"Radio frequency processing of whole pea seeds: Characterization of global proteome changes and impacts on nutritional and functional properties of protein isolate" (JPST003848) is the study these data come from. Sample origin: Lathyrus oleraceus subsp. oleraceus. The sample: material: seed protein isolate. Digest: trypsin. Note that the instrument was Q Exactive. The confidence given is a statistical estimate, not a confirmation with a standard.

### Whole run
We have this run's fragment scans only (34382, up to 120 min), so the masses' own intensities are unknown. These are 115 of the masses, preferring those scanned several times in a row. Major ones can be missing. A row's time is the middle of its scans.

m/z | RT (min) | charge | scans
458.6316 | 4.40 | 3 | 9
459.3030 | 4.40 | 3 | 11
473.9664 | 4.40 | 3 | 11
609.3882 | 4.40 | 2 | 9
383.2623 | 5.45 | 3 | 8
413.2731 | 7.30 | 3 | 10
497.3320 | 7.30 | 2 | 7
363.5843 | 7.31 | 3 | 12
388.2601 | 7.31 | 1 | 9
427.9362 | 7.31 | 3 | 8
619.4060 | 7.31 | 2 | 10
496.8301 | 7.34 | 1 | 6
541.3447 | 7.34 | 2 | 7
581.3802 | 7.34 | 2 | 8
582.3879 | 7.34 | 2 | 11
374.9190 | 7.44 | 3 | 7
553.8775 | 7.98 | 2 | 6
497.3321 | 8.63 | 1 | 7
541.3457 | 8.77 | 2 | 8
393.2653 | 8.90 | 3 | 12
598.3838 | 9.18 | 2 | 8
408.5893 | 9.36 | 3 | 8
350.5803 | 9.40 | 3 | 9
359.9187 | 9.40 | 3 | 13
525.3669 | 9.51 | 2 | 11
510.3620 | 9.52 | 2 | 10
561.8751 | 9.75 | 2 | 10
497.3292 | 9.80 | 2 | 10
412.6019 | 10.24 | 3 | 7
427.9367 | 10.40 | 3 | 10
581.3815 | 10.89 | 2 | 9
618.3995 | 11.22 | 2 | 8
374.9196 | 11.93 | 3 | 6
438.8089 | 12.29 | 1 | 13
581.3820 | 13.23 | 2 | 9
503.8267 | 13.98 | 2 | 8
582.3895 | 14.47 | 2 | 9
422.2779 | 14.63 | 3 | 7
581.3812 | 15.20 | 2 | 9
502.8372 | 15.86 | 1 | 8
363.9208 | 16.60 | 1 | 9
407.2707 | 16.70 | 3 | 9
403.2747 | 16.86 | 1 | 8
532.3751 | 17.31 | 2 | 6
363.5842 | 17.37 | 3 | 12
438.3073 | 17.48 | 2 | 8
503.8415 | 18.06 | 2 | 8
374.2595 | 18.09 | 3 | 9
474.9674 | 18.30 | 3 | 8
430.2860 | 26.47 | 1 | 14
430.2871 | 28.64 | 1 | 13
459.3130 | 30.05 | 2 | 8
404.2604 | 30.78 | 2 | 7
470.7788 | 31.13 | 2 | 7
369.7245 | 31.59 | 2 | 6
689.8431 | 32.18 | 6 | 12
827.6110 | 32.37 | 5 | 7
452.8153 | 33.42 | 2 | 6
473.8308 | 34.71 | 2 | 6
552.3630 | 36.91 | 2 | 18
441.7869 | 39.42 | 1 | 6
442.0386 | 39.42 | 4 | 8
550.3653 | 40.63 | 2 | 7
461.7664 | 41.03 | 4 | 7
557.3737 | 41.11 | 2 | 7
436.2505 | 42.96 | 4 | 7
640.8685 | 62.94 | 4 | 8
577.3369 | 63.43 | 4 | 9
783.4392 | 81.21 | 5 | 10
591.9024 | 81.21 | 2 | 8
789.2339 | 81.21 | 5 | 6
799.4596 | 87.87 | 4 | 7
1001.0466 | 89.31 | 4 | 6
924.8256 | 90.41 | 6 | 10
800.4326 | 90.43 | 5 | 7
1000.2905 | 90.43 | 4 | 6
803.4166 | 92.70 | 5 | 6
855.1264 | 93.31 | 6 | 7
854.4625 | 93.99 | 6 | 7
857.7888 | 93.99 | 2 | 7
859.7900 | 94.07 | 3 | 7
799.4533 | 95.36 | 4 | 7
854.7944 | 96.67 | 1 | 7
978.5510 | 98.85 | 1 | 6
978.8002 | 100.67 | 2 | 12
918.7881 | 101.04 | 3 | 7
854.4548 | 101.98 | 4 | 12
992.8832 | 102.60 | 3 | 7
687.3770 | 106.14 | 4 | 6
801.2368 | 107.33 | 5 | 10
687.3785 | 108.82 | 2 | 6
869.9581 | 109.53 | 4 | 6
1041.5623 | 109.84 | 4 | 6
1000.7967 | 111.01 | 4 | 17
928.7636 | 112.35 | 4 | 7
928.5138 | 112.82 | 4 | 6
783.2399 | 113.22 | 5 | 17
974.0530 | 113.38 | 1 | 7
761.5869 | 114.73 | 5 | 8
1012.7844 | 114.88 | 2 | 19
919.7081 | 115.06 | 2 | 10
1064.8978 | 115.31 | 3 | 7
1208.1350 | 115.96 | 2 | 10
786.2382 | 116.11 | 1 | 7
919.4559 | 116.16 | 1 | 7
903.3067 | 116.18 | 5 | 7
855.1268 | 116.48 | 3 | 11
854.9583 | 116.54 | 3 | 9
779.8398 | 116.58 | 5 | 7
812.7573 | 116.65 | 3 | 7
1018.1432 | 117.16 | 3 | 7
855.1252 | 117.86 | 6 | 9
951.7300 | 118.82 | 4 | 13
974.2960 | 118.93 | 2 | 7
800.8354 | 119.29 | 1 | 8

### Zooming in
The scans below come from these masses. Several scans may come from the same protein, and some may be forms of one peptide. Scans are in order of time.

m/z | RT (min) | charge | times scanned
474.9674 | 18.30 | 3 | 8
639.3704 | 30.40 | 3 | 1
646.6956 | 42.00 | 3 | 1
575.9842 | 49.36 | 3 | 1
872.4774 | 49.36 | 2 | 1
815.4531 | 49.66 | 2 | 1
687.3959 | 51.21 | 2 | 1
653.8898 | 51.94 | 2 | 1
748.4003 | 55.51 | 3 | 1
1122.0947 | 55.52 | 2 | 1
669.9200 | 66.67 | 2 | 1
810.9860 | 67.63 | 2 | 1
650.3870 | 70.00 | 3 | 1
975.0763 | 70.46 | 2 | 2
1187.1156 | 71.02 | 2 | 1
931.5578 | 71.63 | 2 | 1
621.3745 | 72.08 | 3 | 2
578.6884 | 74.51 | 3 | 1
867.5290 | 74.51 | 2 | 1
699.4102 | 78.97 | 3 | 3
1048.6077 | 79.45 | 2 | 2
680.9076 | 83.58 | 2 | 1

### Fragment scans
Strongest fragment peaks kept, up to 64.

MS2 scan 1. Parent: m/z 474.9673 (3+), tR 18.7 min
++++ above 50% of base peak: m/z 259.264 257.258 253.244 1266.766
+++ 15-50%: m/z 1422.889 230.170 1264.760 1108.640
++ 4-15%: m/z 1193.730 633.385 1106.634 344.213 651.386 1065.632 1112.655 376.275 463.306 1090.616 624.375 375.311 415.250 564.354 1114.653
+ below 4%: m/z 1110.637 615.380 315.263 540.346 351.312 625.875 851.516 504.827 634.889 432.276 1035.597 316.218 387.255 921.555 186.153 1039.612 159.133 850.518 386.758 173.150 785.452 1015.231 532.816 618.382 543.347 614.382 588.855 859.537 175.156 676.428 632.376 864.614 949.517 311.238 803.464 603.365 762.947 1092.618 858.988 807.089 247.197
Ion assignments: 376.275 -> y(1) +K(tmt), 463.306 -> y(2) +S, 564.354 -> y(3) +T, 651.386 -> y(4) +S, 504.827 -> y(5)²⁺ +K(tmt), 540.346 -> y(6)²⁺ +A, 344.213 -> b(1) +(tmt)-N, 415.250 -> b(2) +A, 386.758 -> b(3)²⁺ +K(tmt), 859.537 -> b(4) +S, 316.218 -> a(1), 387.255 -> a(2), 1422.889 -> parent, 230.170 -> intact tag
Ranked matches:
1) (tmt)-NAK(tmt)STSK(tmt) (confidence 90%)
Source protein: Vicilin (P13918)

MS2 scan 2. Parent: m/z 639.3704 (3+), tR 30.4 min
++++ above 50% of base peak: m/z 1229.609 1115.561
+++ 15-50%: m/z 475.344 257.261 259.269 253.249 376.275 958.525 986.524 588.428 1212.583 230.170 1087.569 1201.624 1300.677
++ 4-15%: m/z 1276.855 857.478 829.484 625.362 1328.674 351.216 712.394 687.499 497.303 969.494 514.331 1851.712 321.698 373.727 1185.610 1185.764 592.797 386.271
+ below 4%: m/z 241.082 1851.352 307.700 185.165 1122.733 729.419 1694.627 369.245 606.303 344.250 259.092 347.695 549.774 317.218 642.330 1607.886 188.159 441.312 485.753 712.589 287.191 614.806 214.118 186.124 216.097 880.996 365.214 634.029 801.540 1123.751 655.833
Ion assignments: 376.275 -> y(1) +K(tmt), 475.344 -> y(2) +V, 588.428 -> y(3) +I, 687.499 -> y(4) +V, 344.250 -> y(4)²⁺, 801.540 -> y(5) +N, 386.271 -> b(1) +(tmt)-R, 514.331 -> b(2) +Q, 321.698 -> b(3)²⁺ +Q, 729.419 -> b(4) +S, 365.214 -> b(4)²⁺, 857.478 -> b(5) +Q, 986.524 -> b(6) +E, 1115.561 -> b(7) +E, 1229.609 -> b(8) +N, 1328.674 -> b(9) +V, 497.303 -> b(2)-NH3, 625.362 -> b(3)-NH3, 712.394 -> b(4)-NH3, 969.494 -> b(6)-NH3, 549.774 -> b(7)-NH3²⁺, 1212.583 -> b(8)-NH3, 606.303 -> b(8)-H2O²⁺, 655.833 -> b(9)-H2O²⁺, 829.484 -> a(5), 958.525 -> a(6), 1087.569 -> a(7), 1300.677 -> a(9), 186.124 -> internal-NV-CO, 214.118 -> internal-NV, 216.097 -> internal-QS, 241.082 -> internal-EE-H2O, 259.092 -> internal-EE, 230.170 -> intact tag
Ranked matches:
1) (tmt)-RQQSQEENVIVK(tmt) (confidence 99%)
Source protein: Vicilin (P13918)

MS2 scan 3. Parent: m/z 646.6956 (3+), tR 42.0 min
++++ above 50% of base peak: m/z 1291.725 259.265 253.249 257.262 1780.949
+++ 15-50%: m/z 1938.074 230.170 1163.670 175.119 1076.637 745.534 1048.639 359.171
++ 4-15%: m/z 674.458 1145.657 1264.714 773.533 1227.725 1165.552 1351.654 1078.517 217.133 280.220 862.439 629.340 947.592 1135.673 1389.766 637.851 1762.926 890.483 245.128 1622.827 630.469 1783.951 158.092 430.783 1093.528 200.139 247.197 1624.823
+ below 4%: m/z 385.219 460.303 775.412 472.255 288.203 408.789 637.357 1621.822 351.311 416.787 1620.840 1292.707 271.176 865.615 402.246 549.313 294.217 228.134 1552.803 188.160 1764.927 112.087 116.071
Ion assignments: 175.119 -> y(1) +R, 288.203 -> y(2) +L, 402.246 -> y(3) +N, 549.313 -> y(4) +F, 775.412 -> y(6) +EP, 862.439 -> y(7) +S, 1078.517 -> y(9) +SE, 1165.552 -> y(10) +S, 1351.654 -> y(12) +SV, 294.217 -> b(1)²⁺ +(tmt)-K(tmt), 674.458 -> b(2) +S, 773.533 -> b(3) +V, 430.783 -> b(4)²⁺ +S, 947.592 -> b(5) +S, 1076.637 -> b(6) +E, 1163.670 -> b(7) +S, 1292.707 -> b(8) +E, 1389.766 -> b(9) +P, 158.092 -> y(1)-NH3, 271.176 -> y(2)-NH3, 385.219 -> y(3)-NH3, 629.340 -> y(5)-NH3, 1145.657 -> b(7)-H2O, 637.851 -> b(8)-H2O²⁺, 745.534 -> a(3), 1048.639 -> a(6), 1135.673 -> a(7), 1264.714 -> a(8), 1938.074 -> parent, 359.171 -> internal-PFN, 472.255 -> internal-PFNL, 112.087 -> immonium R-NH3, 230.170 -> intact tag
Ranked matches:
1) (tmt)-K(tmt)SVSSESEPFNLR (confidence 99%)
Source protein: Vicilin (P13918)

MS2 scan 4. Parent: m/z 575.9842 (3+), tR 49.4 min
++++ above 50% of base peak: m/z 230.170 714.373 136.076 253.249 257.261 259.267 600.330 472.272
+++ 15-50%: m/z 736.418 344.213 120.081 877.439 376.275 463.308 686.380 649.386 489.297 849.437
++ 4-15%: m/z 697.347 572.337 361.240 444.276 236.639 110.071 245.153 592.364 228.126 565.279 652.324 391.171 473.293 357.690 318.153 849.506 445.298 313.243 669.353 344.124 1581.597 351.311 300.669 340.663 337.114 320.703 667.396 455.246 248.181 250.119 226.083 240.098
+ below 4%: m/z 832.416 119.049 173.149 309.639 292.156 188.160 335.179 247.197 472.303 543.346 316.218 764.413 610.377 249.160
Ion assignments: -
Ranked matches: none found

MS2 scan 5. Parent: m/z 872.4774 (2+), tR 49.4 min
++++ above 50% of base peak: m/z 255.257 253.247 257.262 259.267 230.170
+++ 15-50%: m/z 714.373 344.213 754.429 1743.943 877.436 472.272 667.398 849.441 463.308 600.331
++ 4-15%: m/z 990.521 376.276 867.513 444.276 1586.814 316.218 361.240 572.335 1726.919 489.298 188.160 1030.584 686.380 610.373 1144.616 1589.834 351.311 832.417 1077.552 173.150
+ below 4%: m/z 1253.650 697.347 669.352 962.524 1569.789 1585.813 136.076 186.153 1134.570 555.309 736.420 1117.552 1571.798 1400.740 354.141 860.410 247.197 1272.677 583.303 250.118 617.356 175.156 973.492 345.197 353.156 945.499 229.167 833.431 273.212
Ion assignments: 376.276 -> y(1) +K(tmt), 463.308 -> y(2) +S, 610.373 -> y(3) +F, 667.398 -> y(4) +G, 754.429 -> y(5) +S, 867.513 -> y(6) +L, 1030.584 -> y(7) +Y, 1144.616 -> y(8) +N, 1272.677 -> y(9) +Q, 1400.740 -> y(10) +Q, 344.213 -> b(1) +(tmt)-N, 472.272 -> b(2) +Q, 600.331 -> b(3) +Q, 714.373 -> b(4) +N, 877.436 -> b(5) +Y, 990.521 -> b(6) +L, 1077.552 -> b(7) +S, 1134.570 -> b(8) +G, 736.420 -> y(5)-H2O, 583.303 -> b(3)-NH3, 697.347 -> b(4)-NH3, 860.410 -> b(5)-NH3, 973.492 -> b(6)-NH3, 1117.552 -> b(8)-NH3, 316.218 -> a(1), 444.276 -> a(2), 572.335 -> a(3), 686.380 -> a(4), 849.441 -> a(5), 962.524 -> a(6), 1743.943 -> parent, 136.076 -> immonium Y, 230.170 -> intact tag
Ranked matches:
1) (tmt)-NQQNYLSGFSK(tmt) (confidence 99%)
Source protein: Vicilin (P13918)

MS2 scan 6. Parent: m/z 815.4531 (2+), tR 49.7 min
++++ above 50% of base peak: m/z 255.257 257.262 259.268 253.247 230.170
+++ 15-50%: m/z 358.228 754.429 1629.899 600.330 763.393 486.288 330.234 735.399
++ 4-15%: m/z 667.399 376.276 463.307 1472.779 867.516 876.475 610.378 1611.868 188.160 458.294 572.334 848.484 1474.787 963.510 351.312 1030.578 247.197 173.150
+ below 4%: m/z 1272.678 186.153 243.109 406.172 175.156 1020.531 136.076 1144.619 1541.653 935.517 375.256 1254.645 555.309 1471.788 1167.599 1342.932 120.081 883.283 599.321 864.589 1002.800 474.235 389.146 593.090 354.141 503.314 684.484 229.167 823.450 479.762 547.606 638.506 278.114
Compared with scan 5, the neutral mass is about 114.05 Da lighter. Shared peaks include scan 5's y(2), y(3), y(4), y(5), y(6), y(7), y(8) and y(9). Shifted by that mass: that scan's b(2) to 358.228 (b(1) here), b(3) to 486.288 (b(2) here), b(4) to 600.330 (b(3) here), b(5) to 763.393 (b(4) here), b(6) to 876.475 (b(5) here).
Ion assignments: 376.276 -> y(1) +K(tmt), 463.307 -> y(2) +S, 610.378 -> y(3) +F, 667.399 -> y(4) +G, 754.429 -> y(5) +S, 867.516 -> y(6) +L, 1030.578 -> y(7) +Y, 1144.619 -> y(8) +N, 1272.678 -> y(9) +Q, 358.228 -> b(1) +(tmt)-Q, 486.288 -> b(2) +Q, 600.330 -> b(3) +N, 763.393 -> b(4) +Y, 876.475 -> b(5) +L, 963.510 -> b(6) +S, 1020.531 -> b(7) +G, 1167.599 -> b(8) +F, 330.234 -> a(1), 458.294 -> a(2), 572.334 -> a(3), 735.399 -> a(4), 848.484 -> a(5), 935.517 -> a(6), 1629.899 -> parent, 406.172 -> internal-QNY, 120.081 -> immonium F, 136.076 -> immonium Y, 230.170 -> intact tag
Ranked matches:
1) (tmt)-QQNYLSGFSK(tmt) (confidence 99%)
Source protein: Vicilin (P13918)

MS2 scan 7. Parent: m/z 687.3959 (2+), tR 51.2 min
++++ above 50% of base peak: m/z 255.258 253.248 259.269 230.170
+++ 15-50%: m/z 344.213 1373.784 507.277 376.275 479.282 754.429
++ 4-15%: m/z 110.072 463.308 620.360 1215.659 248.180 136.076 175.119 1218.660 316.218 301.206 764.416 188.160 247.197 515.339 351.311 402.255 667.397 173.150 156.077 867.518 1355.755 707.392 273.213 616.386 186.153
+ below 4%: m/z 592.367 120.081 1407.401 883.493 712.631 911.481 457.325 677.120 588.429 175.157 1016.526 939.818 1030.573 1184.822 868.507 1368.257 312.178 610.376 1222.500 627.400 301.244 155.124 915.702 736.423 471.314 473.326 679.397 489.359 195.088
Compared with scan 6, this peptide measures about 256.11 Da lighter. Recurring here: that scan's y(1), y(2), y(3), y(4), y(5), y(6) and y(7). Moved by the same mass: scan 6's b(3) to 344.213 (b(1) here), b(4) to 507.277 (b(2) here), b(5) to 620.360 (b(3) here), b(6) to 707.392 (b(4) here), b(7) to 764.416 (b(5) here).
Ion assignments: 376.275 -> y(1) +K(tmt), 463.308 -> y(2) +S, 610.376 -> y(3) +F, 667.397 -> y(4) +G, 754.429 -> y(5) +S, 867.518 -> y(6) +L, 1030.573 -> y(7) +Y, 344.213 -> b(1) +(tmt)-N, 507.277 -> b(2) +Y, 620.360 -> b(3) +L, 707.392 -> b(4) +S, 764.416 -> b(5) +G, 911.481 -> b(6) +F, 736.423 -> y(5)-H2O, 316.218 -> a(1), 479.282 -> a(2), 592.367 -> a(3), 679.397 -> a(4), 883.493 -> a(6), 1373.784 -> parent, 120.081 -> immonium F, 136.076 -> immonium Y, 230.170 -> intact tag
Ranked matches:
1) (tmt)-NYLSGFSK(tmt) (confidence 99%)
Source protein: Vicilin (P13918)

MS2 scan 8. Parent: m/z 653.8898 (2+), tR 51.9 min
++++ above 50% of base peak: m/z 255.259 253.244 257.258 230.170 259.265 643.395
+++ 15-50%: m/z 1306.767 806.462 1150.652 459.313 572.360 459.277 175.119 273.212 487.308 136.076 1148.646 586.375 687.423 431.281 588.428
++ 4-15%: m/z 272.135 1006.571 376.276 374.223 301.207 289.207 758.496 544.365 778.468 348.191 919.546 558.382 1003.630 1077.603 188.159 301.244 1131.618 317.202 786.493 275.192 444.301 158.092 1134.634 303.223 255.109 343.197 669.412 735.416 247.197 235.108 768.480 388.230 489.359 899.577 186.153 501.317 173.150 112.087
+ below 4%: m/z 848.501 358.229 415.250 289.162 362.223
Ion assignments: 175.119 -> y(1) +R, 289.162 -> y(2) +N, 388.230 -> y(3) +V, 501.317 -> y(4) +L, 735.416 -> y(6) +AY, 848.501 -> y(7) +I, 1006.571 -> y(9) +GT, 301.207 -> b(1) +(tmt)-A, 358.229 -> b(2) +G, 459.277 -> b(3) +T, 572.360 -> b(4) +I, 643.395 -> b(5) +A, 806.462 -> b(6) +Y, 919.546 -> b(7) +L, 158.092 -> y(1)-NH3, 272.135 -> y(2)-NH3, 273.212 -> a(1), 431.281 -> a(3), 544.365 -> a(4), 778.468 -> a(6), 1306.767 -> parent, 343.197 -> internal-GTIA, 348.191 -> internal-IAY, 112.087 -> immonium R-NH3, 136.076 -> immonium Y, 230.170 -> intact tag
Ranked matches:
1) (tmt)-AGTIAYLVNR (confidence 99%)
Source protein: Vicilin (P13918)

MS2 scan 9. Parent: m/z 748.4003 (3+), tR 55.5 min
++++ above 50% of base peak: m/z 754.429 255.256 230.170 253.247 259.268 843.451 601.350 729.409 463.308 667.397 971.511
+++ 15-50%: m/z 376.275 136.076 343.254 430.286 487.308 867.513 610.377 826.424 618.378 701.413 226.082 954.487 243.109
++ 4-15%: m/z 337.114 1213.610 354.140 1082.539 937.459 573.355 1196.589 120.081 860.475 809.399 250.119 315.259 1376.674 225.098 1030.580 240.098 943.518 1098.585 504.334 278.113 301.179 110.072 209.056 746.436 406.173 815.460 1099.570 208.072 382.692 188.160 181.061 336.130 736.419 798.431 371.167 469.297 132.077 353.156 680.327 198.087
Relative to scan 5, this peptide measures about 499.24 Da heavier. The peaks in common include scan 5's y(1), y(2), y(3), y(4), y(5), y(6) and y(7). Shifted by that mass: that scan's b(1) to 843.451 (b(6) here), b(2) to 971.511 (b(7) here), b(3) to 1099.570 (b(8) here), b(4) to 1213.610 (b(9) here), b(5) to 1376.674 (b(10) here).
Ion assignments: 376.275 -> y(1) +K(tmt), 463.308 -> y(2) +S, 610.377 -> y(3) +F, 667.397 -> y(4) +G, 754.429 -> y(5) +S, 867.513 -> y(6) +L, 1030.580 -> y(7) +Y, 343.254 -> b(1) +(tmt)-L, 430.286 -> b(2) +S, 487.308 -> b(3) +G, 601.350 -> b(4) +N, 729.409 -> b(5) +Q, 843.451 -> b(6) +N, 971.511 -> b(7) +Q, 1099.570 -> b(8) +Q, 1213.610 -> b(9) +N, 1376.674 -> b(10) +Y, 736.419 -> y(5)-H2O, 469.297 -> b(3)-H2O, 826.424 -> b(6)-NH3, 954.487 -> b(7)-NH3, 1082.539 -> b(8)-NH3, 1196.589 -> b(9)-NH3, 315.259 -> a(1), 573.355 -> a(4), 701.413 -> a(5), 815.460 -> a(6), 943.518 -> a(7), 243.109 -> internal-NQ, 250.119 -> internal-NY-CO, 278.113 -> internal-NY, 371.167 -> internal-QNQ, 406.173 -> internal-QNY, 120.081 -> immonium F, 136.076 -> immonium Y, 230.170 -> intact tag
Ranked matches:
1) (tmt)-LSGNQNQQNYLSGFSK(tmt) (confidence 99%)
Source protein: Vicilin (P13918)

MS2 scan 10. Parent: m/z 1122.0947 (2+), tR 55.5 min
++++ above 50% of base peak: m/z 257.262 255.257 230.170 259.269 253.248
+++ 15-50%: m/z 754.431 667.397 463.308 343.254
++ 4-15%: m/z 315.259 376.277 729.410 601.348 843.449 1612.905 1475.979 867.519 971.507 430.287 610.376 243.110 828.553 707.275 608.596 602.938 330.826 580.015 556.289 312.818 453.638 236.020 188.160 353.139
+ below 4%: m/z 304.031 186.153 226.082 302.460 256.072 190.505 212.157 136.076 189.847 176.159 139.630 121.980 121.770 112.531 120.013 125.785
Same neutral mass as scan 9, in a different charge state and at about the same time. Recurring here: that scan's b(6), b(7), y(1), y(2), y(3), y(4), y(5) and y(6).
Ion assignments: 376.277 -> y(1) +K(tmt), 463.308 -> y(2) +S, 610.376 -> y(3) +F, 667.397 -> y(4) +G, 754.431 -> y(5) +S, 867.519 -> y(6) +L, 343.254 -> b(1) +(tmt)-L, 430.287 -> b(2) +S, 601.348 -> b(4) +GN, 729.410 -> b(5) +Q, 843.449 -> b(6) +N, 971.507 -> b(7) +Q, 315.259 -> a(1), 136.076 -> immonium Y, 230.170 -> intact tag
Ranked matches:
1) (tmt)-LSGNQNQQNYLSGFSK(tmt) (confidence 99%)
Source protein: Vicilin (P13918)

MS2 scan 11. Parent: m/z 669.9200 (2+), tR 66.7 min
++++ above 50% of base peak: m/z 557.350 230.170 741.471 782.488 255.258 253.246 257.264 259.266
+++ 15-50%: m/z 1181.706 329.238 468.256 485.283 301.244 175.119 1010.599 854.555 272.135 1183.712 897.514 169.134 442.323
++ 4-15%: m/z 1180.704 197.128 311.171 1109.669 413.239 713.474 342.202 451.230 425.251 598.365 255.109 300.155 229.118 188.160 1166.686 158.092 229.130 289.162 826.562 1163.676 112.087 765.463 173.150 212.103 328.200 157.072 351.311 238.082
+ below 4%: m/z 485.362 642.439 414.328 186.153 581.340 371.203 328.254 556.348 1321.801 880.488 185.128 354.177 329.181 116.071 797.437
Ion assignments: 175.119 -> y(1) +R, 289.162 -> y(2) +N, 485.283 -> y(4) +PV, 598.365 -> y(5) +I, 782.488 -> y(7) +LA, 897.514 -> y(8) +D, 1010.599 -> y(9) +L, 329.238 -> b(1) +(tmt)-V, 442.323 -> b(2) +L, 557.350 -> b(3) +D, 741.471 -> b(5) +LA, 854.555 -> b(6) +I, 158.092 -> y(1)-NH3, 272.135 -> y(2)-NH3, 371.203 -> y(3)-NH3, 468.256 -> y(4)-NH3, 581.340 -> y(5)-NH3, 765.463 -> y(7)-NH3, 880.488 -> y(8)-NH3, 301.244 -> a(1), 414.328 -> a(2), 713.474 -> a(5), 826.562 -> a(6), 169.134 -> internal-PV-CO, 185.128 -> internal-LA, 197.128 -> internal-PV, 229.118 -> internal-LD, 300.155 -> internal-DLA, 311.171 -> internal-PVN, 342.202 -> internal-LDL, 413.239 -> internal-LDLA, 112.087 -> immonium R-NH3, 230.170 -> intact tag
Ranked matches:
1) (tmt)-VLDLAIPVNR (confidence 99%)
Source protein: Vicilin (P13918)

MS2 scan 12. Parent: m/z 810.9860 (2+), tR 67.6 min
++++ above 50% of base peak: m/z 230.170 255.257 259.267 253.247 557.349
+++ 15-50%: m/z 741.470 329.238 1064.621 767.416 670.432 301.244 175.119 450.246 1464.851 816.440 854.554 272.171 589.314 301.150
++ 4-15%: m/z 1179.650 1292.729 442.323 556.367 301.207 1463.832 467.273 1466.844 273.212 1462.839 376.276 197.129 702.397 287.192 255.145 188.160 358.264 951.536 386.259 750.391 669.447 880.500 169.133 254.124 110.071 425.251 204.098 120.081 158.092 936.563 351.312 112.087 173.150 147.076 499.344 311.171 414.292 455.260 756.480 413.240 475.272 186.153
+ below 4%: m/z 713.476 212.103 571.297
Against scan 11, this peptide measures about 282.13 Da heavier. The peaks in common include that scan's b(1), b(2), b(3), b(5) and b(6). Moved by the same mass: scan 11's y(2) to 571.297 (y(5) here), y(4) to 767.416 (y(7) here), y(5) to 880.500 (y(8) here), y(7) to 1064.621 (y(10) here), y(8) to 1179.650 (y(11) here).
Ion assignments: 147.076 -> y(1) +Q, 204.098 -> y(2) +G, 301.150 -> y(3) +P, 571.297 -> y(5) +NR, 767.416 -> y(7) +PV, 880.500 -> y(8) +I, 951.536 -> y(9) +A, 1064.621 -> y(10) +L, 1179.650 -> y(11) +D, 1292.729 -> y(12) +L, 329.238 -> b(1) +(tmt)-V, 442.323 -> b(2) +L, 557.349 -> b(3) +D, 670.432 -> b(4) +L, 741.470 -> b(5) +A, 854.554 -> b(6) +I, 750.391 -> y(7)-NH3, 301.244 -> a(1), 713.476 -> a(5), 311.171 -> internal-PVN, 413.240 -> internal-LDLA, 467.273 -> internal-PVNR, 112.087 -> immonium R-NH3, 230.170 -> intact tag
Ranked matches:
1) (tmt)-VLDLAIPVNRPGQ (confidence 99%)
Source protein: Vicilin (P13918)

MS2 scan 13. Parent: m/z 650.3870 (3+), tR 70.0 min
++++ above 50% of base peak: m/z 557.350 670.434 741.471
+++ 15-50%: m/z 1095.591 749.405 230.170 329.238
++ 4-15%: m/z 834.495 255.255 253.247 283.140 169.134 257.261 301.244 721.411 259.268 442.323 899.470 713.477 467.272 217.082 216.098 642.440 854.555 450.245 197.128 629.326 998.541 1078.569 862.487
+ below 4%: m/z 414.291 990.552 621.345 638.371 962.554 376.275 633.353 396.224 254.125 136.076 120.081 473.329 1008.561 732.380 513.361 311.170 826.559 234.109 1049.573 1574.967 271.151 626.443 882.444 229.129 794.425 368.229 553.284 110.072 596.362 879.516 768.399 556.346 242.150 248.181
Ion assignments: 234.109 -> y(2) +QS, 629.326 -> y(6), 899.470 -> y(8) +NR, 998.541 -> y(9) +V, 1095.591 -> y(10) +P, 329.238 -> b(1) +(tmt)-V, 442.323 -> b(2) +L, 557.350 -> b(3) +D, 670.434 -> b(4) +L, 741.471 -> b(5) +A, 854.555 -> b(6) +I, 216.098 -> y(2)-H2O, 217.082 -> y(2)-NH3, 768.399 -> y(7)-NH3, 882.444 -> y(8)-NH3, 1078.569 -> y(10)-NH3, 301.244 -> a(1), 642.440 -> a(4), 713.477 -> a(5), 826.559 -> a(6), 169.134 -> internal-PV-CO, 197.128 -> internal-PV, 242.150 -> internal-QL, 271.151 -> internal-NR, 283.140 -> internal-PGQ, 311.170 -> internal-PVN, 396.224 -> internal-PGQL, 467.272 -> internal-PVNR, 621.345 -> internal-PVNRPG, 230.170 -> intact tag
Ranked matches:
1) (tmt)-VLDLAIPVNRPGQLQS (confidence 50%)
2) (tmt)-VLDLAIPVNRPGQIQS (confidence 50%)
The sequence fits with Ile and with Leu.
Source protein: Vicilin (P13918)

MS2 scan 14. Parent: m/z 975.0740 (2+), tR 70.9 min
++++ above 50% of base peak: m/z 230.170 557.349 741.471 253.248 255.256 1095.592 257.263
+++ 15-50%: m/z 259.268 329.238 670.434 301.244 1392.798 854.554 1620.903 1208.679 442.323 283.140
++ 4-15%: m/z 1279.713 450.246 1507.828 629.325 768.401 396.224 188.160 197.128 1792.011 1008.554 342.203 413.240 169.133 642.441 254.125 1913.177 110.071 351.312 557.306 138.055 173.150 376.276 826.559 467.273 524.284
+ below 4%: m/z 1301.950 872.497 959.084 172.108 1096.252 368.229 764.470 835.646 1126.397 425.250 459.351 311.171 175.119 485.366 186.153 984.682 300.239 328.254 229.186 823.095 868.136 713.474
Ion assignments: 629.325 -> y(6), 1095.592 -> y(10), 1208.679 -> y(11) +I, 1279.713 -> y(12) +A, 1392.798 -> y(13) +L, 1507.828 -> y(14) +D, 1620.903 -> y(15) +L, 329.238 -> b(1) +(tmt)-V, 442.323 -> b(2) +L, 557.349 -> b(3) +D, 670.434 -> b(4) +L, 741.471 -> b(5) +A, 854.554 -> b(6) +I, 768.401 -> y(7)-NH3, 301.244 -> a(1), 642.441 -> a(4), 713.474 -> a(5), 826.559 -> a(6), 169.133 -> internal-PV-CO, 197.128 -> internal-PV, 283.140 -> internal-PGQ, 311.171 -> internal-PVN, 342.203 -> internal-LDL, 396.224 -> internal-PGQL, 413.240 -> internal-LDLA, 467.273 -> internal-PVNR, 524.284 -> internal-PGQLQ, 230.170 -> intact tag
Ranked matches:
1) (tmt)-VLDLAIPVNRPGQLQS (confidence 50%)
2) (tmt)-VLDLAIPVNRPGQIQS (confidence 50%)
The sequence fits with Ile and with Leu.
Source protein: Vicilin (P13918)

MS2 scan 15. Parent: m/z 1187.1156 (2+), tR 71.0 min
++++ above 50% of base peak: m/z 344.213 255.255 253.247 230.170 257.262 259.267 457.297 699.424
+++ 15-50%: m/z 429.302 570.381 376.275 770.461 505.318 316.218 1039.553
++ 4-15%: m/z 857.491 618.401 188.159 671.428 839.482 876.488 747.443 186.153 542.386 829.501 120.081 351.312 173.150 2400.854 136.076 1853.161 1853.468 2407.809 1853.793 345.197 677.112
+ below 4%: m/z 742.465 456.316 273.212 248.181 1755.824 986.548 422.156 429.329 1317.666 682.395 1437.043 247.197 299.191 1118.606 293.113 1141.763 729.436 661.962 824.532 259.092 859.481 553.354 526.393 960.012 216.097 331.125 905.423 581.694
Ion assignments: 376.275 -> y(1) +K(tmt), 505.318 -> y(2) +E, 618.401 -> y(3) +I, 747.443 -> y(4) +E, 876.488 -> y(5) +E, 1039.553 -> y(6) +Y, 344.213 -> b(1) +(tmt)-N, 457.297 -> b(2) +I, 570.381 -> b(3) +L, 699.424 -> b(4) +E, 770.461 -> b(5) +A, 857.491 -> b(6) +S, 1118.606 -> b(8) +FN, 1755.824 -> b(13), 729.436 -> y(4)-H2O, 553.354 -> b(3)-NH3, 682.395 -> b(4)-NH3, 839.482 -> b(6)-H2O, 986.548 -> b(7)-H2O, 316.218 -> a(1), 429.302 -> a(2), 542.386 -> a(3), 671.428 -> a(4), 742.465 -> a(5), 829.501 -> a(6), 216.097 -> internal-NT, 259.092 -> internal-EE, 293.113 -> internal-YE, 331.125 -> internal-NTD, 422.156 -> internal-YEE, 120.081 -> immonium F, 136.076 -> immonium Y, 230.170 -> intact tag
Ranked matches:
1) (tmt)-NILEASFNTDYEEIEK(tmt) (confidence 99%)
Source protein: Vicilin (P13918)

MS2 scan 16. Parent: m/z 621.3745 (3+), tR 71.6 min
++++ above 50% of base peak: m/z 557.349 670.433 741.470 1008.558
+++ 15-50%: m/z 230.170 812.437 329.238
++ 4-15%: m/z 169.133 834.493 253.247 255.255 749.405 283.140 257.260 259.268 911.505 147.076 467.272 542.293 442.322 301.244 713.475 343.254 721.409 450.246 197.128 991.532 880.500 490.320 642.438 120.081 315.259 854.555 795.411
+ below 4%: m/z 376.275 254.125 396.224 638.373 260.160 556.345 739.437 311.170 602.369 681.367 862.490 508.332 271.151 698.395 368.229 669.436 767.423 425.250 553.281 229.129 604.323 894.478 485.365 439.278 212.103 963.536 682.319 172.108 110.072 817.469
Ion assignments: 147.076 -> y(1) +Q, 260.160 -> y(2) +L, 542.293 -> y(5) +PGQ, 698.395 -> y(6) +R, 812.437 -> y(7) +N, 911.505 -> y(8) +V, 1008.558 -> y(9) +P, 329.238 -> b(1) +(tmt)-V, 442.322 -> b(2) +L, 557.349 -> b(3) +D, 670.433 -> b(4) +L, 741.470 -> b(5) +A, 854.555 -> b(6) +I, 681.367 -> y(6)-NH3, 795.411 -> y(7)-NH3, 894.478 -> y(8)-NH3, 991.532 -> y(9)-NH3, 301.244 -> a(1), 642.438 -> a(4), 713.475 -> a(5), 169.133 -> internal-PV-CO, 197.128 -> internal-PV, 271.151 -> internal-NR, 283.140 -> internal-PGQ, 311.170 -> internal-PVN, 396.224 -> internal-PGQL, 467.272 -> internal-PVNR, 230.170 -> intact tag
Ranked matches:
1) (tmt)-VLDLAIPVNRPGQLQ (confidence 50%)
2) (tmt)-VLDLAIPVNRPGQIQ (confidence 50%)
The sequence fits with Ile and with Leu.
Source protein: Vicilin (P13918)

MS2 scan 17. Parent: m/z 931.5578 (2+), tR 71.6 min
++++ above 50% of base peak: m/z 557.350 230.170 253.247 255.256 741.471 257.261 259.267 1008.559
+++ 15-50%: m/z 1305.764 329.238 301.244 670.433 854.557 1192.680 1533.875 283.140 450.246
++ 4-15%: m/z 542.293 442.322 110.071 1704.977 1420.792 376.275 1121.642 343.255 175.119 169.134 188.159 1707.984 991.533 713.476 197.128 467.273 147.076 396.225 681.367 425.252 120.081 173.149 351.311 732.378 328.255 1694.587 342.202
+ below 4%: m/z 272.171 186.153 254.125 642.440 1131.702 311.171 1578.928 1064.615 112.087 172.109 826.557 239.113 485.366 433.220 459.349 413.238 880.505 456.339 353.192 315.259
Ion assignments: 147.076 -> y(1) +Q, 542.293 -> y(5), 1008.559 -> y(9), 1121.642 -> y(10) +I, 1192.680 -> y(11) +A, 1305.764 -> y(12) +L, 1420.792 -> y(13) +D, 1533.875 -> y(14) +L, 329.238 -> b(1) +(tmt)-V, 442.322 -> b(2) +L, 557.350 -> b(3) +D, 670.433 -> b(4) +L, 741.471 -> b(5) +A, 854.557 -> b(6) +I, 681.367 -> y(6)-NH3, 991.533 -> y(9)-NH3, 301.244 -> a(1), 642.440 -> a(4), 713.476 -> a(5), 826.557 -> a(6), 169.134 -> internal-PV-CO, 197.128 -> internal-PV, 283.140 -> internal-PGQ, 311.171 -> internal-PVN, 342.202 -> internal-LDL, 396.225 -> internal-PGQL, 413.238 -> internal-LDLA, 467.273 -> internal-PVNR, 112.087 -> immonium R-NH3, 230.170 -> intact tag
Ranked matches:
1) (tmt)-VLDLAIPVNRPGQLQ (confidence 50%)
2) (tmt)-VLDLAIPVNRPGQIQ (confidence 50%)
The sequence fits with Ile and with Leu.
Source protein: Vicilin (P13918)

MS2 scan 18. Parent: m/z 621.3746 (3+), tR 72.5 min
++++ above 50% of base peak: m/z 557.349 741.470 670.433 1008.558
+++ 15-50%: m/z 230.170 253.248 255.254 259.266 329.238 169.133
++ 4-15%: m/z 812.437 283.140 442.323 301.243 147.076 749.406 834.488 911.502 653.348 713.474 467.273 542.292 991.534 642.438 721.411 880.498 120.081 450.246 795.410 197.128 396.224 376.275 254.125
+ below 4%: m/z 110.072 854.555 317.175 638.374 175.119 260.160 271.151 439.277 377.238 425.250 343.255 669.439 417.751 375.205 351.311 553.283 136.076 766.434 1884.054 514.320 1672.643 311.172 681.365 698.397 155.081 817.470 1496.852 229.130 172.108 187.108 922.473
Ion assignments: 147.076 -> y(1) +Q, 260.160 -> y(2) +L, 542.292 -> y(5) +PGQ, 698.397 -> y(6) +R, 812.437 -> y(7) +N, 911.502 -> y(8) +V, 1008.558 -> y(9) +P, 329.238 -> b(1) +(tmt)-V, 442.323 -> b(2) +L, 557.349 -> b(3) +D, 670.433 -> b(4) +L, 741.470 -> b(5) +A, 854.555 -> b(6) +I, 681.365 -> y(6)-NH3, 795.410 -> y(7)-NH3, 991.534 -> y(9)-NH3, 301.243 -> a(1), 642.438 -> a(4), 713.474 -> a(5), 155.081 -> internal-PG, 169.133 -> internal-PV-CO, 197.128 -> internal-PV, 271.151 -> internal-NR, 283.140 -> internal-PGQ, 311.172 -> internal-PVN, 396.224 -> internal-PGQL, 467.273 -> internal-PVNR, 230.170 -> intact tag
Ranked matches:
1) (tmt)-VLDLAIPVNRPGQLQ (confidence 50%)
2) (tmt)-VLDLAIPVNRPGQIQ (confidence 50%)
The sequence fits with Ile and with Leu.
Source protein: Vicilin (P13918)

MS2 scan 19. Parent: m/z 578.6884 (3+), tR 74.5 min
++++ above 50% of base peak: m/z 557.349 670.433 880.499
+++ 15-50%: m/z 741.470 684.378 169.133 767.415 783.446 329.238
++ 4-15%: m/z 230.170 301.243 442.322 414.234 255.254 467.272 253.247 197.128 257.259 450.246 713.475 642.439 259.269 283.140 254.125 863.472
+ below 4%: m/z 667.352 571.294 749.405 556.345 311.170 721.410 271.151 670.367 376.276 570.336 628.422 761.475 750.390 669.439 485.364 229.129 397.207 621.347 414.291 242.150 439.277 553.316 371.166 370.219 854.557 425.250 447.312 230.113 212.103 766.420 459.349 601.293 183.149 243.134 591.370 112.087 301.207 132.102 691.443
Ion assignments: 132.102 -> y(1) +L, 414.234 -> y(4) +PGQ, 570.336 -> y(5) +R, 684.378 -> y(6) +N, 783.446 -> y(7) +V, 880.499 -> y(8) +P, 329.238 -> b(1) +(tmt)-V, 442.322 -> b(2) +L, 557.349 -> b(3) +D, 670.433 -> b(4) +L, 741.470 -> b(5) +A, 854.557 -> b(6) +I, 242.150 -> y(2)-H2O, 243.134 -> y(2)-NH3, 397.207 -> y(4)-NH3, 667.352 -> y(6)-NH3, 766.420 -> y(7)-NH3, 863.472 -> y(8)-NH3, 301.243 -> a(1), 642.439 -> a(4), 713.475 -> a(5), 169.133 -> internal-PV-CO, 197.128 -> internal-PV, 271.151 -> internal-NR, 283.140 -> internal-PGQ, 311.170 -> internal-PVN, 370.219 -> internal-VNR, 467.272 -> internal-PVNR, 621.347 -> internal-PVNRPG, 112.087 -> immonium R-NH3, 230.170 -> intact tag
Ranked matches:
1) (tmt)-VLDLAIPVNRPGQL (confidence 50%)
2) (tmt)-VLDLAIPVNRPGQI (confidence 50%)
The sequence fits with Ile and with Leu.
Source protein: Vicilin (P13918)

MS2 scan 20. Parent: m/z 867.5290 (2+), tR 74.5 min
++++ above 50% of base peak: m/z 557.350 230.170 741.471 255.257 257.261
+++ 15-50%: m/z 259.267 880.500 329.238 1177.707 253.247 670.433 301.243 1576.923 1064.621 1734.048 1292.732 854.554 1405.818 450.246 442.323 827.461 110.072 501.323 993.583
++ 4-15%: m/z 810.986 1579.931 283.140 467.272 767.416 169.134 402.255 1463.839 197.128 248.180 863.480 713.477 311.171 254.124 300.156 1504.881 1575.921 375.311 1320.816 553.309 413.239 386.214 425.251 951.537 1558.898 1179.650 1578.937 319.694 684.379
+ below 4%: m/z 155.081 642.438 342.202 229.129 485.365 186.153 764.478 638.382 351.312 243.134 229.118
Ion assignments: 684.379 -> y(6), 880.500 -> y(8) +PV, 993.583 -> y(9) +I, 1064.621 -> y(10) +A, 1177.707 -> y(11) +L, 1292.732 -> y(12) +D, 1405.818 -> y(13) +L, 329.238 -> b(1) +(tmt)-V, 442.323 -> b(2) +L, 557.350 -> b(3) +D, 670.433 -> b(4) +L, 741.471 -> b(5) +A, 854.554 -> b(6) +I, 1320.816 -> b(10), 243.134 -> y(2)-NH3, 300.156 -> y(3)-NH3, 553.309 -> y(5)-NH3, 863.480 -> y(8)-NH3, 301.243 -> a(1), 642.438 -> a(4), 713.477 -> a(5), 1734.048 -> parent, 155.081 -> internal-PG, 169.134 -> internal-PV-CO, 197.128 -> internal-PV, 229.118 -> internal-LD, 283.140 -> internal-PGQ, 311.171 -> internal-PVN, 342.202 -> internal-LDL, 413.239 -> internal-LDLA, 467.272 -> internal-PVNR, 230.170 -> intact tag
Ranked matches:
1) (tmt)-VLDLAIPVNRPGQL (confidence 50%)
2) (tmt)-VLDLAIPVNRPGQI (confidence 50%)
The sequence fits with Ile and with Leu.
Source protein: Vicilin (P13918)

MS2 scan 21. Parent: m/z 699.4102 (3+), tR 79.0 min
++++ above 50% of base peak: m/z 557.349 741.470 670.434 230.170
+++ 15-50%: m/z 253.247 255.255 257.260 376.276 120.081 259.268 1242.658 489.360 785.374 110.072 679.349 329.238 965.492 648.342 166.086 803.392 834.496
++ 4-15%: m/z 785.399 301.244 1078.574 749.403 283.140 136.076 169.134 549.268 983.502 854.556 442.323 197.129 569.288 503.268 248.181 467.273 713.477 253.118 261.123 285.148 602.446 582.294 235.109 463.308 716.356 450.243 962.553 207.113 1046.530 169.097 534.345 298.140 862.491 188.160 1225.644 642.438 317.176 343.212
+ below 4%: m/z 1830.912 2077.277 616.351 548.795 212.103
Ion assignments: 166.086 -> y(1) +F, 253.118 -> y(2) +S, 1046.530 -> y(9), 1242.658 -> y(11) +PV, 329.238 -> b(1) +(tmt)-V, 442.323 -> b(2) +L, 557.349 -> b(3) +D, 670.434 -> b(4) +L, 741.470 -> b(5) +A, 854.556 -> b(6) +I, 235.109 -> y(2)-H2O, 301.244 -> a(1), 642.438 -> a(4), 713.477 -> a(5), 283.140 -> internal-PGQ, 467.273 -> internal-PVNR, 120.081 -> immonium F, 230.170 -> intact tag
Ranked matches:
1) (tmt)-VLDLAIPVNRPGQLQSF (confidence 50%)
2) (tmt)-VLDLAIPVNRPGQIQSF (confidence 50%)
The sequence fits with Ile and with Leu.
Source protein: Vicilin (P13918)

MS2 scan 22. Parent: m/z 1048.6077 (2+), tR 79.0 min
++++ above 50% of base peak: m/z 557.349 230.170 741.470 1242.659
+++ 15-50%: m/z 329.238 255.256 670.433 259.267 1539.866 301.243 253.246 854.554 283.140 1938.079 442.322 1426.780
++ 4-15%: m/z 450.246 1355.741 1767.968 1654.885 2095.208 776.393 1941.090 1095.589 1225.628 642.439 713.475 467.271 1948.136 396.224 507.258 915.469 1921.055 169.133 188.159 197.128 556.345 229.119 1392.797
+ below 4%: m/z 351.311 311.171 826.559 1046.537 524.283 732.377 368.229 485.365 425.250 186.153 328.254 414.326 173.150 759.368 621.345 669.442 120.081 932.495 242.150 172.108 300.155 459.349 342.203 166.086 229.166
Ion assignments: 166.086 -> y(1) +F, 776.393 -> y(7), 932.495 -> y(8) +R, 1046.537 -> y(9) +N, 1242.659 -> y(11) +PV, 1355.741 -> y(12) +I, 1426.780 -> y(13) +A, 1539.866 -> y(14) +L, 1654.885 -> y(15) +D, 1767.968 -> y(16) +L, 329.238 -> b(1) +(tmt)-V, 442.322 -> b(2) +L, 557.349 -> b(3) +D, 670.433 -> b(4) +L, 741.470 -> b(5) +A, 854.554 -> b(6) +I, 759.368 -> y(7)-NH3, 915.469 -> y(8)-NH3, 1225.628 -> y(11)-NH3, 301.243 -> a(1), 414.326 -> a(2), 642.439 -> a(4), 713.475 -> a(5), 826.559 -> a(6), 169.133 -> internal-PV-CO, 197.128 -> internal-PV, 229.119 -> internal-LD, 242.150 -> internal-QL, 283.140 -> internal-PGQ, 300.155 -> internal-DLA, 311.171 -> internal-PVN, 342.203 -> internal-LDL, 396.224 -> internal-PGQL, 467.271 -> internal-PVNR, 524.283 -> internal-PGQLQ, 621.345 -> internal-PVNRPG, 120.081 -> immonium F, 230.170 -> intact tag
Ranked matches:
1) (tmt)-VLDLAIPVNRPGQLQSF (confidence 50%)
2) (tmt)-VLDLAIPVNRPGQIQSF (confidence 50%)
The sequence fits with Ile and with Leu.
Source protein: Vicilin (P13918)

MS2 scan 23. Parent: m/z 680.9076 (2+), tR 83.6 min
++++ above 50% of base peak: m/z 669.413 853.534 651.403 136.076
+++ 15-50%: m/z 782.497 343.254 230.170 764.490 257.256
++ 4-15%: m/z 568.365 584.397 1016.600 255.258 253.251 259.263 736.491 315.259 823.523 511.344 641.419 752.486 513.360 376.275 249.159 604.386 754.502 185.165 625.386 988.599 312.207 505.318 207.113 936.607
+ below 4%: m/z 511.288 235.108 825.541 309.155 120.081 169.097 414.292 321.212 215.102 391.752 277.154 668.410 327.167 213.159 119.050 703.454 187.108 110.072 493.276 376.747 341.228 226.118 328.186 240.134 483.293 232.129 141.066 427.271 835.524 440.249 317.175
Ion assignments: 232.129 -> y(2) +VN, 343.254 -> b(1) +(tmt)-L, 511.344 -> b(3) +PA, 568.365 -> b(4) +G, 669.413 -> b(5) +T, 782.497 -> b(6) +I, 853.534 -> b(7) +A, 1016.600 -> b(8) +Y, 215.102 -> y(2)-NH3, 328.186 -> y(3)-NH3, 651.403 -> b(5)-H2O, 764.490 -> b(6)-H2O, 835.524 -> b(7)-H2O, 315.259 -> a(1), 641.419 -> a(5), 754.502 -> a(6), 825.541 -> a(7), 988.599 -> a(8), 169.097 -> internal-PA, 185.165 -> internal-LV-CO, 207.113 -> internal-AY-CO, 213.159 -> internal-LV, 226.118 -> internal-PAG, 235.108 -> internal-AY, 249.159 -> internal-YL-CO, 277.154 -> internal-YL, 327.167 -> internal-PAGT, 440.249 -> internal-PAGTI, 511.288 -> internal-PAGTIA, 136.076 -> immonium Y, 230.170 -> intact tag
Ranked matches:
1) (tmt)-LPAGTIAYLVN (confidence 99%)
Source protein: Vicilin (P13918)

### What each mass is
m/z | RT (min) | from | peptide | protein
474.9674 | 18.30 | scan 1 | (tmt)-NAK(tmt)STSK(tmt) | Vicilin (P13918)
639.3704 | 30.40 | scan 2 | (tmt)-RQQSQEENVIVK(tmt) | Vicilin (P13918)
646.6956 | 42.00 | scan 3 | (tmt)-K(tmt)SVSSESEPFNLR | Vicilin (P13918)
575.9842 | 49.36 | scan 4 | not assigned | -
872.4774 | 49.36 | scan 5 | (tmt)-NQQNYLSGFSK(tmt) | Vicilin (P13918)
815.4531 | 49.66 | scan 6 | (tmt)-QQNYLSGFSK(tmt) | Vicilin (P13918)
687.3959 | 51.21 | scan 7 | (tmt)-NYLSGFSK(tmt) | Vicilin (P13918)
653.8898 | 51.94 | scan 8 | (tmt)-AGTIAYLVNR | Vicilin (P13918)
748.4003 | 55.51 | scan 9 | (tmt)-LSGNQNQQNYLSGFSK(tmt) | Vicilin (P13918)
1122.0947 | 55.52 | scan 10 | (tmt)-LSGNQNQQNYLSGFSK(tmt) | Vicilin (P13918)
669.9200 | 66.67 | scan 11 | (tmt)-VLDLAIPVNR | Vicilin (P13918)
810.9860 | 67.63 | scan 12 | (tmt)-VLDLAIPVNRPGQ | Vicilin (P13918)
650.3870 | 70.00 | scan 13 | (tmt)-VLDLAIPVNRPGQLQS (I or L uncertain) | Vicilin (P13918)
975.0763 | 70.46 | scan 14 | (tmt)-VLDLAIPVNRPGQLQS (I or L uncertain) | Vicilin (P13918)
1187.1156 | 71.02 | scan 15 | (tmt)-NILEASFNTDYEEIEK(tmt) | Vicilin (P13918)
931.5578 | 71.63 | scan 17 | (tmt)-VLDLAIPVNRPGQLQ (I or L uncertain) | Vicilin (P13918)
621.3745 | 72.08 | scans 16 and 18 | (tmt)-VLDLAIPVNRPGQLQ (I or L uncertain) | Vicilin (P13918)
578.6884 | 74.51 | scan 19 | (tmt)-VLDLAIPVNRPGQL (I or L uncertain) | Vicilin (P13918)
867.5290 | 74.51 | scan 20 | (tmt)-VLDLAIPVNRPGQL (I or L uncertain) | Vicilin (P13918)
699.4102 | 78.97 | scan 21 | (tmt)-VLDLAIPVNRPGQLQSF (I or L uncertain) | Vicilin (P13918)
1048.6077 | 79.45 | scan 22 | (tmt)-VLDLAIPVNRPGQLQSF (I or L uncertain) | Vicilin (P13918)
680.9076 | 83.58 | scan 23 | (tmt)-LPAGTIAYLVN | Vicilin (P13918)

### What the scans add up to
- Scans 1, 2, 3, 5, 6, 7, 8, 9, 10, 11, 12, 13, 14, 15, 16, 17, 18, 19, 20, 21, 22 and 23: 16 peptides of Vicilin (P13918). These scans cover residues 127-138, 146-162, 164-195, 215-226 and 238-257 of its 459 residues.